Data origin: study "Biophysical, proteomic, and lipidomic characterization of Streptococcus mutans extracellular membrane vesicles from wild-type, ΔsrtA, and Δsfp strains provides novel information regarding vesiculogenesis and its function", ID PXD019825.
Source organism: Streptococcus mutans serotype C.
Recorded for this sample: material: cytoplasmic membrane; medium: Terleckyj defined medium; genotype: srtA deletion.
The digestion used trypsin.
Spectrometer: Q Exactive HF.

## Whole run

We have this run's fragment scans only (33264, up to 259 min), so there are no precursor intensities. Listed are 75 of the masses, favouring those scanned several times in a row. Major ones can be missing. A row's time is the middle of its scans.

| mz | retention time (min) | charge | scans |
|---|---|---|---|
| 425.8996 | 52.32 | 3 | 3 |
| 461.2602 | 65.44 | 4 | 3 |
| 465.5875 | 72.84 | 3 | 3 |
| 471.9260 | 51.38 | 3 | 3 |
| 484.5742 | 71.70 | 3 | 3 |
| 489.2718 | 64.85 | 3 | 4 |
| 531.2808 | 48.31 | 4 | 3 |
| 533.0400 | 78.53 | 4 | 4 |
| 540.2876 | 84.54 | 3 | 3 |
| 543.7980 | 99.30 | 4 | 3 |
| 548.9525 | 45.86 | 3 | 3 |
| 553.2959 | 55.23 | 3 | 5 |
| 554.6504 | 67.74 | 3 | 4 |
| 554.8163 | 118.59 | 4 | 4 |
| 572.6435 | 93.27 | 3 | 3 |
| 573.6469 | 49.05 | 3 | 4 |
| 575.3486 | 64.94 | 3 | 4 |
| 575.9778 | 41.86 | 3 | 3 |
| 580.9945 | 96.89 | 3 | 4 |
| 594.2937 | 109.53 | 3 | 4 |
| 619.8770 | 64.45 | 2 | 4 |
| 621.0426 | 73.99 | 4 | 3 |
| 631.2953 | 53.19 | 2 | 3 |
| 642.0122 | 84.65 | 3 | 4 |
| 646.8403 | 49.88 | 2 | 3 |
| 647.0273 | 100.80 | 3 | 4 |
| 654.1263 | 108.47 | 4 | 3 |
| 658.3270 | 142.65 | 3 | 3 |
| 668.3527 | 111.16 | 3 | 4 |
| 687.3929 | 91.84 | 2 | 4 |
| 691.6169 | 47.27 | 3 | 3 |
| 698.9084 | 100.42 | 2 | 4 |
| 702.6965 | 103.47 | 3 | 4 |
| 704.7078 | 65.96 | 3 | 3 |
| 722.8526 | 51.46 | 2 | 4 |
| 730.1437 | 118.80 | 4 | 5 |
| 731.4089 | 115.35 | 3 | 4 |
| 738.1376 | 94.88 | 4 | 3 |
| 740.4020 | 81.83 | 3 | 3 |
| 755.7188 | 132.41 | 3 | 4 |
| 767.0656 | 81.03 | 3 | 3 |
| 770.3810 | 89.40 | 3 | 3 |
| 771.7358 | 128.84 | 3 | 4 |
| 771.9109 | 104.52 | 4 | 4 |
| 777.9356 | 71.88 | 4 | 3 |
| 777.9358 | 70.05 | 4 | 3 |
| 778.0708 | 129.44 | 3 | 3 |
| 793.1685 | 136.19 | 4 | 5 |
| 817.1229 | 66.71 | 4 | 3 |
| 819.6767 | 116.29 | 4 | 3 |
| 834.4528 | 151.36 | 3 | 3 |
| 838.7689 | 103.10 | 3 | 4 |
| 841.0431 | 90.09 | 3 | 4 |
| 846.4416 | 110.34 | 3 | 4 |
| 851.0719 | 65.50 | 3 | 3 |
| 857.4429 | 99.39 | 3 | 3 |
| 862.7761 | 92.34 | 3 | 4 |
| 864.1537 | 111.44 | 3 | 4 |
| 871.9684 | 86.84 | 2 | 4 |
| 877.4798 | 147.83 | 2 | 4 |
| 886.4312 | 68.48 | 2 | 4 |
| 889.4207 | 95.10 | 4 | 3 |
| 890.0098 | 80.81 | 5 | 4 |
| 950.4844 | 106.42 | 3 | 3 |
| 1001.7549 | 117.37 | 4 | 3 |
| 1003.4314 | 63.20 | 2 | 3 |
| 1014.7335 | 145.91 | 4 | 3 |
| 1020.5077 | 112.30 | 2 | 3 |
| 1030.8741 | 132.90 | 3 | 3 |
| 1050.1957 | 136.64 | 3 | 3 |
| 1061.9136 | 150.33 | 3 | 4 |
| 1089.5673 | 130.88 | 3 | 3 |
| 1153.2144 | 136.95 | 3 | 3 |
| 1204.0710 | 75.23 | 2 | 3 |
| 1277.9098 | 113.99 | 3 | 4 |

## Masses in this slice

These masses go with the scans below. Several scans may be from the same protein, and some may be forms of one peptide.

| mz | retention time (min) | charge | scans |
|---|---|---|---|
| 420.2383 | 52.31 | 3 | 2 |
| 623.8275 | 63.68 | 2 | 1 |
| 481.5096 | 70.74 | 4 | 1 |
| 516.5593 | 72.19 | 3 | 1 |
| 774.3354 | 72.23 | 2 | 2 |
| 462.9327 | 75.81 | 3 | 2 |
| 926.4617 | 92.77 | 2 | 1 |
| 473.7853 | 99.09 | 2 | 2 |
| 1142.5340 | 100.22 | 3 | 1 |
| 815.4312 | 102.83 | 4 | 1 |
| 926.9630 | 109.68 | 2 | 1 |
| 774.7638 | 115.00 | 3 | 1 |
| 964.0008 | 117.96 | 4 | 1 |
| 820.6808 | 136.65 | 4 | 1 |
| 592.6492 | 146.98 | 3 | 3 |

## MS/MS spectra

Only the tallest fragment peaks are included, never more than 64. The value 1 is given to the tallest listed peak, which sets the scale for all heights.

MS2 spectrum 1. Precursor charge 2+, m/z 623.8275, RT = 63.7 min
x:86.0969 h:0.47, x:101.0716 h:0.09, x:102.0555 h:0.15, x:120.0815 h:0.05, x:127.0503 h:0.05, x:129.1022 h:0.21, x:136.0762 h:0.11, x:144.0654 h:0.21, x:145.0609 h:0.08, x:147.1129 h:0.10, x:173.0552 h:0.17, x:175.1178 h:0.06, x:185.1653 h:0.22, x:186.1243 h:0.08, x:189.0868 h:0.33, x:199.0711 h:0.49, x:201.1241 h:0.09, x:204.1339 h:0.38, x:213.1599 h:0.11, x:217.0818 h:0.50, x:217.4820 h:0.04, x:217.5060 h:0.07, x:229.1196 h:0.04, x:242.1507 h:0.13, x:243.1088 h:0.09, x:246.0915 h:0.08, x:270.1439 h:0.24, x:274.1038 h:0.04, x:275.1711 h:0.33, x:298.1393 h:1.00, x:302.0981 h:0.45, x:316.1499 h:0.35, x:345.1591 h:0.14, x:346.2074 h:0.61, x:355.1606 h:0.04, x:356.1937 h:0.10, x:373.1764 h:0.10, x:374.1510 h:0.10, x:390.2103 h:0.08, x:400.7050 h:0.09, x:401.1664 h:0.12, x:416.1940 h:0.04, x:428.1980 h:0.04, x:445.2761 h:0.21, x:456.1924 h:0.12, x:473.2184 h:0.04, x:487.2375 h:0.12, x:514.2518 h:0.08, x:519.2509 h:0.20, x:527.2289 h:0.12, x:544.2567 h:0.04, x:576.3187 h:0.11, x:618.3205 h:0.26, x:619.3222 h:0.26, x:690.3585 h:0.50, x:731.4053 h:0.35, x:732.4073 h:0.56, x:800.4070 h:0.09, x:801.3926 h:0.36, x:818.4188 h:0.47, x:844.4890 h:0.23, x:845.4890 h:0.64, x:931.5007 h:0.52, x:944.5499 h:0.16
Fragment assignments:
147.1129  y1 +K
204.1339  y2 +G
275.1711  y3 +A
346.2074  y4 +A
445.2761  y5 +V
576.3187  y6 +M
690.3585  y7 +N
818.4188  y8 +Q
931.5007  y9 +L
217.0818  b2 +DT
316.1499  b3 +V
129.1022  y1-H2O
186.1243  y2-H2O
801.3926  y8-NH3
199.0711  b2-H2O
298.1393  b3-H2O
189.0868  a2
185.1653  VL-CO internal
201.1241  TV internal
213.1599  VL internal
242.1507  LQ internal
243.1088  QN internal
246.0915  NM internal
345.1591  NMV internal
356.1937  LQN internal
374.1510  QNM internal
416.1940  NMVA internal
473.2184  QNMV internal
86.0969  imm(L/I)
101.0716  imm(Q)
Peptide: DTVLQNMVAAGK
Probability: 99%

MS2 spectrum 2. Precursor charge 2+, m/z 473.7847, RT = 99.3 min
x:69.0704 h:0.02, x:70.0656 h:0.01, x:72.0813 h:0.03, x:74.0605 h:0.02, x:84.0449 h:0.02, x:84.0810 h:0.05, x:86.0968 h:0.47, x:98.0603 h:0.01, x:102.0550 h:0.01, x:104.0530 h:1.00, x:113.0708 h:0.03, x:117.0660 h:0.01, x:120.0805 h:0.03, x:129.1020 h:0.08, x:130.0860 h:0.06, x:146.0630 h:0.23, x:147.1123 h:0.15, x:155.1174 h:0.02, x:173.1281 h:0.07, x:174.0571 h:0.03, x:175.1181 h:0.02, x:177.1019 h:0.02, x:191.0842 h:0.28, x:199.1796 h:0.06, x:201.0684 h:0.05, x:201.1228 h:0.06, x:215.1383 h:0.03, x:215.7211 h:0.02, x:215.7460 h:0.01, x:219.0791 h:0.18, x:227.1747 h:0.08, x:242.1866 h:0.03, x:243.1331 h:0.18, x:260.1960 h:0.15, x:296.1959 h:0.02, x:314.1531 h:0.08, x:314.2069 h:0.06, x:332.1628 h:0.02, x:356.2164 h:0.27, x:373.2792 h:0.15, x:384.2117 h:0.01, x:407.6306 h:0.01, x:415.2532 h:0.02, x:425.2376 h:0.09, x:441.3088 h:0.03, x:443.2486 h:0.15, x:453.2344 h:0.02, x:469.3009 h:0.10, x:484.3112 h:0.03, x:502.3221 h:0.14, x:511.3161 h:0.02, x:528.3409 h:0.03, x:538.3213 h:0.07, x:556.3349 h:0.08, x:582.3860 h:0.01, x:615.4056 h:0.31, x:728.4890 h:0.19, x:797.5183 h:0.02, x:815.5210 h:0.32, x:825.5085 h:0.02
Fragment assignments:
147.1123  y1 +K
260.1960  y2 +L
373.2792  y3 +L
502.3221  y4 +E
615.4056  y5 +L
728.4890  y6 +I
815.5210  y7 +S
219.0791  b2 +MS
332.1628  b3 +I
129.1020  y1-H2O
130.0860  y1-NH3
242.1866  y2-H2O
484.3112  y4-H2O
797.5183  y7-H2O
201.0684  b2-H2O
314.1531  b3-H2O
191.0842  a2
173.1281  SI-CO internal
199.1796  IL-CO internal
201.1228  SI internal
215.1383  LE-CO internal
227.1747  IL internal
243.1331  LE internal
296.1959  SIL-H2O internal
314.2069  SIL internal
356.2164  ILE internal
443.2486  SILE internal
469.3009  ILEL internal
84.0449  imm(E-H2O)
84.0810  imm(K-NH3)
86.0968  imm(L/I)
102.0550  imm(E)
104.0530  imm(M)
Peptide: MSILELLK
Probability: 99%

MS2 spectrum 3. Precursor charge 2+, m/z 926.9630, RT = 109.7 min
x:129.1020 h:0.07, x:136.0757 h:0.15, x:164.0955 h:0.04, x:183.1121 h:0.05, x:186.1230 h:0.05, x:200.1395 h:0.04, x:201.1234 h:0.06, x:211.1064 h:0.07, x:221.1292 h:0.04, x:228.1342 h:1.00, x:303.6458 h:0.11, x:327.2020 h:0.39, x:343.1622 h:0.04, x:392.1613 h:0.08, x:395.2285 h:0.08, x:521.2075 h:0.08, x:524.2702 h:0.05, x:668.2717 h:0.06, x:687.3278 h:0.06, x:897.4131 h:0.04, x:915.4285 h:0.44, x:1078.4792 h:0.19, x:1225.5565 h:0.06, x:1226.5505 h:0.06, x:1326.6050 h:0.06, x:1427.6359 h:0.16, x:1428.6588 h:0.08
Fragment assignments:
395.2285  y3 +FTK
524.2702  y4 +E
687.3278  y5 +Y
915.4285  y7 +PM
1078.4792  y8 +Y
1225.5565  y9 +F
1326.6050  y10 +T
228.1342  b2 +LN
327.2020  b3 +V
129.1020  y1-H2O
897.4131  y7-H2O
211.1064  b2-NH3
200.1395  a2
183.1121  VT-H2O internal
201.1234  VT internal
392.1613  YPM internal
521.2075  PMYE internal
668.2717  PMYEF internal
136.0757  imm(Y)
1226.5505  y9 13C
Peptide: LNVVTTFYPMYEFTK
Probability: 99%

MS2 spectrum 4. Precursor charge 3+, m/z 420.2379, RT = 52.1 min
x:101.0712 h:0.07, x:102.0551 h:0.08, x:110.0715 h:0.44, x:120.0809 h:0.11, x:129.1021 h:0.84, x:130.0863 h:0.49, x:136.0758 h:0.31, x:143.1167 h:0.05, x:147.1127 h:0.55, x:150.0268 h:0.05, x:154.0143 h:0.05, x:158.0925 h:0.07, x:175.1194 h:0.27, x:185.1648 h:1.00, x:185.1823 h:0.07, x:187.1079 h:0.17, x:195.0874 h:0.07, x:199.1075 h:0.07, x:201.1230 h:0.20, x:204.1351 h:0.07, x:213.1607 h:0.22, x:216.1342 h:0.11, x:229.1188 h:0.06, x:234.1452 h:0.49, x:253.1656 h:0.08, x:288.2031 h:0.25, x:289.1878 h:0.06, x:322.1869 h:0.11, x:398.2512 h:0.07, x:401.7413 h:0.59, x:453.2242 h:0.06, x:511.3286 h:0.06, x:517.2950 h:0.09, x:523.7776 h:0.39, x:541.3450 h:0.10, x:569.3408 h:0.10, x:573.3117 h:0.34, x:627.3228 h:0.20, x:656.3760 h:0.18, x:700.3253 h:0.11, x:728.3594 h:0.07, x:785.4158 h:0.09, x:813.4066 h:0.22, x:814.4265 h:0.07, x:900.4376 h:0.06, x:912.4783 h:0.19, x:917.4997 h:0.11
Fragment assignments:
147.1127  y1 +K
234.1452  y2 +S
401.7413  y7++
917.4997  y8 +N(deam)
523.7776  y9++ +E
573.3117  y10++ +V
213.1607  b2 +LV
912.4783  b8
129.1021  y1-H2O
130.0863  y1-NH3
216.1342  y2-H2O
201.1230  y4-NH3++
185.1648  a2
229.1188  VE internal
102.0551  imm(E)
Peptide: LVEN(deam)IRDALSK
Probability: 99%

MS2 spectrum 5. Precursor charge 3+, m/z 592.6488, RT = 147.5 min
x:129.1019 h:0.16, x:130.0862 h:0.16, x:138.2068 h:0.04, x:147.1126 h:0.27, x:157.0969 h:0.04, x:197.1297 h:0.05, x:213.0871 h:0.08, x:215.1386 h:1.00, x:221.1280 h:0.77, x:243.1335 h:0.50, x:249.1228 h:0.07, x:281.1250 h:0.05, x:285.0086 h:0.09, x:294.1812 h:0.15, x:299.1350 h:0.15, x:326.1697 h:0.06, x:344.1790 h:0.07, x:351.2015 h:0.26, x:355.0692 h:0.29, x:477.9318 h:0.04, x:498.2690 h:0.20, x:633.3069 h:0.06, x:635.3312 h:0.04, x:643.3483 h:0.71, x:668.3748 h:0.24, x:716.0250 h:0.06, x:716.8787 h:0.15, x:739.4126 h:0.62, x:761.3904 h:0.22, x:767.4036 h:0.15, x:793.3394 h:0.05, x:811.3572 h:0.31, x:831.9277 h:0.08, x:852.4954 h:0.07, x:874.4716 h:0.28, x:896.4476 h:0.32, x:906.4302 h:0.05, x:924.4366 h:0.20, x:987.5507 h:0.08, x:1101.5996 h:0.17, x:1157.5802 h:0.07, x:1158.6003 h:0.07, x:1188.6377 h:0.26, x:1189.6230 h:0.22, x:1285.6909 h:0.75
Fragment assignments: -
Peptide: unidentified

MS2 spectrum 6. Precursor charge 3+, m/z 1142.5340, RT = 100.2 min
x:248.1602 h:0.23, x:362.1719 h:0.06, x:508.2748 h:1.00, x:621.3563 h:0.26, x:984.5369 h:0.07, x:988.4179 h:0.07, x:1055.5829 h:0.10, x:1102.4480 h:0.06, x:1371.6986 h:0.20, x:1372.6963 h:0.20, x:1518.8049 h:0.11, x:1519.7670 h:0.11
Fragment assignments:
248.1602  y2 +TK
508.2748  y4 +PY
621.3563  y5 +L
984.5369  y8 +SYI
1055.5829  y9 +A
1371.6986  y12 +STQ
1518.8049  y13 +F
1102.4480  b9
362.1719  PYT internal
1372.6963  y12 13C
Peptide: TDENHYLNDSSSGTASNIFSTQASYILPYTK at M+1
Probability: 75%
Other contenders: TDENHYLNDSSSGTASNIFSTQ(deam)ASYILPYTK - 5%
Either deamidation, or the instrument picked a heavier isotope.

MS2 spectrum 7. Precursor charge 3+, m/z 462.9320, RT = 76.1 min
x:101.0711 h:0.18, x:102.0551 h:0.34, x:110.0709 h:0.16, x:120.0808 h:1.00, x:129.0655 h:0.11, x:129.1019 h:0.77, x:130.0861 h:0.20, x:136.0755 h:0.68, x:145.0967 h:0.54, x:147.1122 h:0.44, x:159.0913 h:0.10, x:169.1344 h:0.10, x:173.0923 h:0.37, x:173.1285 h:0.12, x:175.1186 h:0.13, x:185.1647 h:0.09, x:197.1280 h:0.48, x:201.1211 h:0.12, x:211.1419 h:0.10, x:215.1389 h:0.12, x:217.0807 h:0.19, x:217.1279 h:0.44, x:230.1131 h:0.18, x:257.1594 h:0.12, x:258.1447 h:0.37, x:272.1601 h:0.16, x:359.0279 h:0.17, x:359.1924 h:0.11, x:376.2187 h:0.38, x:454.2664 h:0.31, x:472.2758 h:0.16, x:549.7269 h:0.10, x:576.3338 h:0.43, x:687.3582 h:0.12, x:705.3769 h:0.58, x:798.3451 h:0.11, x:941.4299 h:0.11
Fragment assignments:
147.1122  y1 +K
376.2187  y3 +TQ
576.3338  y5 +SL
705.3769  y6 +E
173.0923  b2 +TA
272.1601  b3 +V
472.2758  b5 +LS
129.1019  y1-H2O
130.0861  y1-NH3
257.1594  y2-H2O
258.1447  y2-NH3
359.1924  y3-NH3
454.2664  b5-H2O
145.0967  a2
173.1285  LS-CO internal
197.1280  LT-H2O internal
201.1211  LS internal
211.1419  PL internal
215.1389  LT internal
217.0807  ES internal
230.1131  TQ internal
101.0711  imm(Q)
102.0551  imm(E)
Peptide: TAVLSPLESLTQK
Probability: 99%

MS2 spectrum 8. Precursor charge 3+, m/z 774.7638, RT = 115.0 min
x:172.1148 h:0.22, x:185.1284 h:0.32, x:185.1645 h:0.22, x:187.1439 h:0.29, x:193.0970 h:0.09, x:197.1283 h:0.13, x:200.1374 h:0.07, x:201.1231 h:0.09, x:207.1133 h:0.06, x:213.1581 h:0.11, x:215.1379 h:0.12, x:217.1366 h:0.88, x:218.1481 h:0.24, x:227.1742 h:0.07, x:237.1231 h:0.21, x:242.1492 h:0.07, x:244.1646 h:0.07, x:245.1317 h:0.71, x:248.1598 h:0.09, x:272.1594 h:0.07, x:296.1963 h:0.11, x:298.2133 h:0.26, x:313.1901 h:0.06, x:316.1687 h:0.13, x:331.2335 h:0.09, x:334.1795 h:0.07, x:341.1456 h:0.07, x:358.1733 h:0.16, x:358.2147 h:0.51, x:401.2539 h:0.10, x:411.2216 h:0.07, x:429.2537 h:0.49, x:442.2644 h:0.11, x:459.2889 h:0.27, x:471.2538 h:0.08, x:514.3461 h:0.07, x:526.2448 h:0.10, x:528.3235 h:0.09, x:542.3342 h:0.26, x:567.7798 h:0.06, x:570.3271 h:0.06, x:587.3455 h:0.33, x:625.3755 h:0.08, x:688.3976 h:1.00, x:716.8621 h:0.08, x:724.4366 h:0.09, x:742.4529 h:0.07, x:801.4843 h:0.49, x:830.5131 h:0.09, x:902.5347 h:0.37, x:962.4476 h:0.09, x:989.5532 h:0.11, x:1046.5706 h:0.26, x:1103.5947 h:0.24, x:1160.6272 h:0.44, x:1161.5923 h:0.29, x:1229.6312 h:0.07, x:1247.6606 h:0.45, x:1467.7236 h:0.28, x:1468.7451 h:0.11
Fragment assignments:
218.1481  y2 +AK
331.2335  y3 +L
459.2889  y4 +Q
587.3455  y5 +Q
688.3976  y6 +T
801.4843  y7 +I
902.5347  y8 +T
989.5532  y9 +S
1046.5706  y10 +G
1103.5947  y11 +G
1160.6272  y12 +G
1247.6606  y13 +S
1467.7236  y15 +GY
245.1317  b2 +ML
358.2147  b3 +L
429.2537  b4 +A
542.3342  b5 +I
742.4529  b7 +VT
200.1374  y2-H2O
201.1231  y2-NH3
442.2644  y4-NH3
570.3271  y5-NH3
1229.6312  y13-H2O
724.4366  b7-H2O
217.1366  a2
401.2539  a4
185.1284  LA internal
185.1645  IV-CO internal
187.1439  TL-CO internal
197.1283  TL-H2O internal
213.1581  IV internal
215.1379  TL internal
227.1742  LL internal
242.1492  QL internal
272.1594  TLG internal
298.2133  LLA internal
358.1733  TQQ internal
471.2538  ITQQ internal
Peptide: MLLAIVTLGYSGGGSTITQQLAK
Probability: 99%

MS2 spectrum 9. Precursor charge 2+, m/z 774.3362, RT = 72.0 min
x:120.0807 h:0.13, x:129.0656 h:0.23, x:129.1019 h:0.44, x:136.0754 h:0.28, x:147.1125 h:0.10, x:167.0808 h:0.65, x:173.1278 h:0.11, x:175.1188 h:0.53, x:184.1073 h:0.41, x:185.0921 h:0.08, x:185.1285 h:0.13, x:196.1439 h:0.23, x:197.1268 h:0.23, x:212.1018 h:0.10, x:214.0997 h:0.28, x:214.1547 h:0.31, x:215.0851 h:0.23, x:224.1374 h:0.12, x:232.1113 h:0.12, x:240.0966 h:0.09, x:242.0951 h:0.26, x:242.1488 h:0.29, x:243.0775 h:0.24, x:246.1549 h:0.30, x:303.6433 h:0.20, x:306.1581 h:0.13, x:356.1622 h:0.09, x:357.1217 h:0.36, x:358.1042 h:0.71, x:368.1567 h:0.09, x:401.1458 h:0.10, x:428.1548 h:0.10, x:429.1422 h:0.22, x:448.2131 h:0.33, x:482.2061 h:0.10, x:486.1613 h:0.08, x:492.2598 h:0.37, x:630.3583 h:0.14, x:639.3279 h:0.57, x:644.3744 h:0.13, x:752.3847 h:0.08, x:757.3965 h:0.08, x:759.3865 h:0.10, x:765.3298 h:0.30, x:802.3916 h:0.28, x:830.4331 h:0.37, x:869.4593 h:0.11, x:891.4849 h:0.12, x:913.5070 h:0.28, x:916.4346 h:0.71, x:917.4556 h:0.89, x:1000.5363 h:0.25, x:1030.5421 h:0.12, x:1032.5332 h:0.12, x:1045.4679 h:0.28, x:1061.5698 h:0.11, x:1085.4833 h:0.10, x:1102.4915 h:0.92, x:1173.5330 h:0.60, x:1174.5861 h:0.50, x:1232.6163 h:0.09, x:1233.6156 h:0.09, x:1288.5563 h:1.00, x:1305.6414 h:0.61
Fragment assignments:
175.1188  y1 +R
306.1581  y2 +M
492.2598  y4 +SV
639.3279  y5 +F
802.3916  y6 +Y
916.4346  y7 +N
1045.4679  y8 +E
1102.4915  y9 +G
1173.5330  y10 +A
1288.5563  y11 +D
242.0951  b2-H2O
243.0775  b2-NH3
357.1217  b3-H2O
358.1042  b3-NH3
428.1548  b4-H2O
429.1422  b4-NH3
486.1613  b5-NH3
232.1113  a2
765.3298  prec-H2O++
129.0656  AG internal
120.0807  imm(F)
136.0754  imm(Y)
Peptide: QMDAGENYFSVMR
Probability: 99%

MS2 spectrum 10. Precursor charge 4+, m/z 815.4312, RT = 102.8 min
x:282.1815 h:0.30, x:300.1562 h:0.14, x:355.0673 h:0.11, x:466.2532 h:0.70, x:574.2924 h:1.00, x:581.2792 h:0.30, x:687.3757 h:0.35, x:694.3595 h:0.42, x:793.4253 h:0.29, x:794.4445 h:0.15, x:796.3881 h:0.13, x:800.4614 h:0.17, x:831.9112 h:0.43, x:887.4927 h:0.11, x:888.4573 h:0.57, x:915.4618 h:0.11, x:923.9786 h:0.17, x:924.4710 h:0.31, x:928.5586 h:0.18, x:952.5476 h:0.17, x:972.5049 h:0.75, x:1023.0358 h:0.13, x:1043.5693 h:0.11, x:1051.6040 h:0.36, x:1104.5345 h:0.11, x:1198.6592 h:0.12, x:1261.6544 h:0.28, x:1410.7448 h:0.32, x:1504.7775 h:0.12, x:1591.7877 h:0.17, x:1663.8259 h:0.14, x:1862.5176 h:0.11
Fragment assignments:
574.2924  y5
687.3757  y6 +L
800.4614  y7 +L
928.5586  y8 +K
1043.5693  y9 +D
1261.6544  y11 +SM
1504.7775  y13 +GW
1591.7877  y14 +S
796.3881  y14++
831.9112  y15++ +A
888.4573  y16++ +I
923.9786  y17++ +A
972.5049  y18++ +P
1023.0358  y19++ +T
952.5476  b10
1051.6040  b11 +V
915.4618  y17-NH3++
282.1815  PLA internal
Peptide: SPGSTIKPLAVYTPAIASGWSMDKLLPNTSR
Probability: 99%

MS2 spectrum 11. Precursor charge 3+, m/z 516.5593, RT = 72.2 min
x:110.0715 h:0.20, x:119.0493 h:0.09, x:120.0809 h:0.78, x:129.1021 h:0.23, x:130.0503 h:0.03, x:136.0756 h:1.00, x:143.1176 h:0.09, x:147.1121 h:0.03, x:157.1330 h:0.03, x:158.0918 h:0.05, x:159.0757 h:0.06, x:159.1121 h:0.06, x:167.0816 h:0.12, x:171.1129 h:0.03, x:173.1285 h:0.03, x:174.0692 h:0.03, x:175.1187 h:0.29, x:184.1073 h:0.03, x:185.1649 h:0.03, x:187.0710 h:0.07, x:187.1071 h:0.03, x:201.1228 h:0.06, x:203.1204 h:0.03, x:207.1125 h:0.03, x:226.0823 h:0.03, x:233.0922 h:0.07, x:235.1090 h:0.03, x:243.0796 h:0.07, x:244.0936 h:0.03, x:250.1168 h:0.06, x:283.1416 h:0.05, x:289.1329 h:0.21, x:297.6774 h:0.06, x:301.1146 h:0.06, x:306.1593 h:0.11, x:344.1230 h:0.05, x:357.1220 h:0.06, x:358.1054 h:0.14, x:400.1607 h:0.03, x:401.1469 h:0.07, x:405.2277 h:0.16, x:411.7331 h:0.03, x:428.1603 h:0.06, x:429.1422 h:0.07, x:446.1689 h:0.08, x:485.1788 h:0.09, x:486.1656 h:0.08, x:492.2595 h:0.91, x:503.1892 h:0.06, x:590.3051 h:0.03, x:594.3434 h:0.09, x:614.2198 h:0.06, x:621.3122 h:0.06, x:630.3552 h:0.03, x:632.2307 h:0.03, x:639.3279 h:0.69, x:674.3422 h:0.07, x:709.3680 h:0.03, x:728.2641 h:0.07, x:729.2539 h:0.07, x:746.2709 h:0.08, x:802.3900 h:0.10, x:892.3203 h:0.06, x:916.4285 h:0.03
The same neutral mass as scan 9, in a different charge state and at about the same time. The peaks in common include that scan's y1, y2, y4, y5, y6 and y7.
Fragment assignments:
175.1187  y1 +R
306.1593  y2 +M
405.2277  y3 +V
203.1204  y3++
492.2595  y4 +S
639.3279  y5 +F
802.3900  y6 +Y
916.4285  y7 +N
446.1689  b4
503.1892  b5 +G
632.2307  b6 +E
746.2709  b7 +N
158.0918  y1-NH3
289.1329  y2-NH3
621.3122  y5-H2O
243.0796  b2-NH3
357.1220  b3-H2O
358.1054  b3-NH3
428.1603  b4-H2O
429.1422  b4-NH3
485.1788  b5-H2O
486.1656  b5-NH3
614.2198  b6-H2O
728.2641  b7-H2O
729.2539  b7-NH3
892.3203  b8-NH3
159.0757  DA-CO internal
159.1121  SV-CO internal
187.0710  DA internal
187.1071  SV internal
207.1125  FS-CO internal
226.0823  EN-H2O internal
235.1090  FS internal
244.0936  EN internal
301.1146  GEN internal
120.0809  imm(F)
136.0756  imm(Y)
Peptide: QMDAGENYFSVMR
Probability: 99%

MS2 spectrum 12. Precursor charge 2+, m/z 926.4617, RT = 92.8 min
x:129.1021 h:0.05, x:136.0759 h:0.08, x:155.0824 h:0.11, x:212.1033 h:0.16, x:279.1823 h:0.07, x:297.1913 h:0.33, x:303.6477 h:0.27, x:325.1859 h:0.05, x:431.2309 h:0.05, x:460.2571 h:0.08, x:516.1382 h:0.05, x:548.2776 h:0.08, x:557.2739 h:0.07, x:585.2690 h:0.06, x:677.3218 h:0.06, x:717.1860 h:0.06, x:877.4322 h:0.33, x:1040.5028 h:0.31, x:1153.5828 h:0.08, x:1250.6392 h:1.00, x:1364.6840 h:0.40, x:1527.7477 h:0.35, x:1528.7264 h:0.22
Fragment assignments:
548.2776  y5
677.3218  y6 +E
877.4322  y8 +SI
1040.5028  y9 +Y
1153.5828  y10 +L
1250.6392  y11 +P
1364.6840  y12 +N
1527.7477  y13 +Y
155.0824  b2 +GP
212.1033  b3 +G
325.1859  b4 +I
585.2690  b6-NH3
297.1913  a4
431.2309  PGIY internal
136.0759  imm(Y)
Peptide: GPGIYNPLYSIENATSR
Probability: 99%

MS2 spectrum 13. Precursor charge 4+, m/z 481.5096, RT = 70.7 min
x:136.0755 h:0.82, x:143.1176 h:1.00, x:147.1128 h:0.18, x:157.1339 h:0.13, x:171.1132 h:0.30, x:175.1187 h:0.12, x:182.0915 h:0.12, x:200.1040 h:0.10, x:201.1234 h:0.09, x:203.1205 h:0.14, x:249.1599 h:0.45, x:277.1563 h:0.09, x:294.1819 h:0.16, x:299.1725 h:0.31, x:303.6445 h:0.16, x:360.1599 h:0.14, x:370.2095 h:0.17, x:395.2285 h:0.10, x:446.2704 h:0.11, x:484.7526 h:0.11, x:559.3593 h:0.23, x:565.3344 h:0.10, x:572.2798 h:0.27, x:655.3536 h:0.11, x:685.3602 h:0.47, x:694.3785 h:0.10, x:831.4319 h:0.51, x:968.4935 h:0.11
Fragment assignments:
147.1128  y1 +K
294.1819  y2 +F
395.2285  y3 +T
565.3344  y5 +GL
694.3785  y6 +E
831.4319  y7 +H
968.4935  y8 +H
484.7526  y8++
655.3536  y11++ +VEL
171.1132  b2 +AV
299.1725  b3 +Q
370.2095  b4 +A
277.1563  y2-NH3
143.1176  a2
200.1040  QA internal
360.1599  MVE internal
Peptide: AVQAIMVELHHEGLTFK
Probability: 99%

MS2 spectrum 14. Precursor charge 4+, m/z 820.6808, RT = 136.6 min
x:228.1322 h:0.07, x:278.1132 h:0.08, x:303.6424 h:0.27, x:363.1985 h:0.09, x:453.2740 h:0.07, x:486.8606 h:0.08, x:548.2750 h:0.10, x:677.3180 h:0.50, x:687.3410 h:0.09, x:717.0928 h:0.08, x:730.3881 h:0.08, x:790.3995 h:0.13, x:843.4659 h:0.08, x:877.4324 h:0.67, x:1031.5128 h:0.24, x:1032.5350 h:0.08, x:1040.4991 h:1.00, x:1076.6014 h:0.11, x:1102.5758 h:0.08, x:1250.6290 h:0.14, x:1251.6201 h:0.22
Against scan 12, this peptide measures about 1427.79 Da heavier. Recurring here: that scan's y5, y6, y8, y9 and y11.
Fragment assignments:
363.1985  y3 +TSR
548.2750  y5 +NA
677.3180  y6 +E
790.3995  y7 +I
877.4324  y8 +S
1040.4991  y9 +Y
1250.6290  y11 +PL
278.1132  YN internal
Peptide: LTLDEAATLAGMLKGPGIYNPLYSIENATSR
Probability: 60%

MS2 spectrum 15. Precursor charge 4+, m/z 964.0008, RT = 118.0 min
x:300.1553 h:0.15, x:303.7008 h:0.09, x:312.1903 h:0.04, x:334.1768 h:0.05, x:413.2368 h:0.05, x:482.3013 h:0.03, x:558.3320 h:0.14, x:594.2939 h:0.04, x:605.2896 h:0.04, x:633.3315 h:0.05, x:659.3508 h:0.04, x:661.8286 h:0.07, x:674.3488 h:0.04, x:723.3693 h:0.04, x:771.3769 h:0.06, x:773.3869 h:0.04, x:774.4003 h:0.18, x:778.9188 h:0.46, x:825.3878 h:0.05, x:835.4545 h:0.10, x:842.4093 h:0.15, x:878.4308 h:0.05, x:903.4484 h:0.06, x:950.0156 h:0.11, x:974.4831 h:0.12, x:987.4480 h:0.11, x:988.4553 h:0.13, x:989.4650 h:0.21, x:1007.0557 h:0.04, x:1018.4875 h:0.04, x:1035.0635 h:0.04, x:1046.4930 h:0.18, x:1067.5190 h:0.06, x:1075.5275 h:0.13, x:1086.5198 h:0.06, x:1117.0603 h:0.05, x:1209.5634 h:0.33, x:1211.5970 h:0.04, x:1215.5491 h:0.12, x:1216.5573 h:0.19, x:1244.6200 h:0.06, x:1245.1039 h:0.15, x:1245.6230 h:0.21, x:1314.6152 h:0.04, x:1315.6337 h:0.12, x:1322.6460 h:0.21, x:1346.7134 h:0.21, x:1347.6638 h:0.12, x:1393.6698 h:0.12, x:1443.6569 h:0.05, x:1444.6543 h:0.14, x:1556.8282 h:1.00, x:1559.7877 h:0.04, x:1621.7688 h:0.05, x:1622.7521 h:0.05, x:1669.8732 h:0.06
Fragment assignments:
558.3320  y5
774.4003  y7 +SE
903.4484  y8 +E
974.4831  y9 +A
1075.5275  y10 +T
1245.6230  y12 +GL
1346.7134  y13 +T
1556.8282  y15 +PI
778.9188  y15++
1669.8732  y16 +I
835.4545  y16++
950.0156  y18++ +TQ
1035.0635  y20++ +GL
334.1768  b3 +SFV
771.3769  b7
842.4093  b8 +A
989.4650  b9 +F
1046.4930  b10 +G
1209.5634  b11 +Y
605.2896  b11++
1322.6460  b12 +L
661.8286  b12++
1393.6698  b13 +A
1621.7688  b15 +LD
825.3878  b8-NH3
300.1553  ALD internal
312.1903  PIT internal
413.2368  LALD internal
Peptide: SFVTQHAAFGYLALDYGLTQIPITGLTAESEPSAKR
Probability: 99%

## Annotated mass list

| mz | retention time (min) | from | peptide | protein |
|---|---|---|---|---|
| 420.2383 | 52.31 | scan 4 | LVEN(deam)IRDALSK | Zinc ABC transporter substrate-binding protein AdcA (A0AAX1K462) |
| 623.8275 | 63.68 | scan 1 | DTVLQNMVAAGK | pbp2a |
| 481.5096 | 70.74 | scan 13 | AVQAIMVELHHEGLTFK | thiI |
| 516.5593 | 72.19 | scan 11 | QMDAGENYFSVMR | Zinc ABC transporter substrate-binding protein AdcA (A0AAX1K462) |
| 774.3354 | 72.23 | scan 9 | QMDAGENYFSVMR | Zinc ABC transporter substrate-binding protein AdcA (A0AAX1K462) |
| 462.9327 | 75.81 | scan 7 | TAVLSPLESLTQK | Zinc ABC transporter substrate-binding protein AdcA (A0AAX1K462) |
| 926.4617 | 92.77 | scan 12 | GPGIYNPLYSIENATSR | pbp2a |
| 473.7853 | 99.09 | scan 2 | MSILELLK | pbp2a |
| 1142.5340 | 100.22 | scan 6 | TDENHYLNDSSSGTASNIFSTQASYILPYTK at M+1 (uncertain) | pbp2a |
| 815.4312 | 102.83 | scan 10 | SPGSTIKPLAVYTPAIASGWSMDKLLPNTSR | pbp2a |
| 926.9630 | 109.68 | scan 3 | LNVVTTFYPMYEFTK | Zinc ABC transporter substrate-binding protein AdcA (A0AAX1K462) |
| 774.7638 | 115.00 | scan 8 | MLLAIVTLGYSGGGSTITQQLAK | pbp2a |
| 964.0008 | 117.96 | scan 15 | SFVTQHAAFGYLALDYGLTQIPITGLTAESEPSAKR | Zinc ABC transporter substrate-binding protein AdcA (A0AAX1K462) |
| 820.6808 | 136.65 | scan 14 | LTLDEAATLAGMLKGPGIYNPLYSIENATSR (uncertain) | pbp2a, if the peptide is right |
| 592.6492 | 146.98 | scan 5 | not assigned | - |

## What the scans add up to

- Scans 1, 2, 6, 8, 10 and 12: 6 peptides of Penicillin-binding protein PBP2A (pbp2a, A0AAX1K1Z5). These scans cover residues 1-8, 173-195, 273-289, 291-302, 435-465 and 653-683 of its 758 residues. Scan 14 may belong here too.
- Scans 3, 4, 7, 9, 11 and 15: 5 peptides of Zinc ABC transporter substrate-binding protein AdcA (IGS65_001820, A0AAX1K462). These scans cover residues 36-50, 154-164, 202-237 and 275-300 of its 505 residues.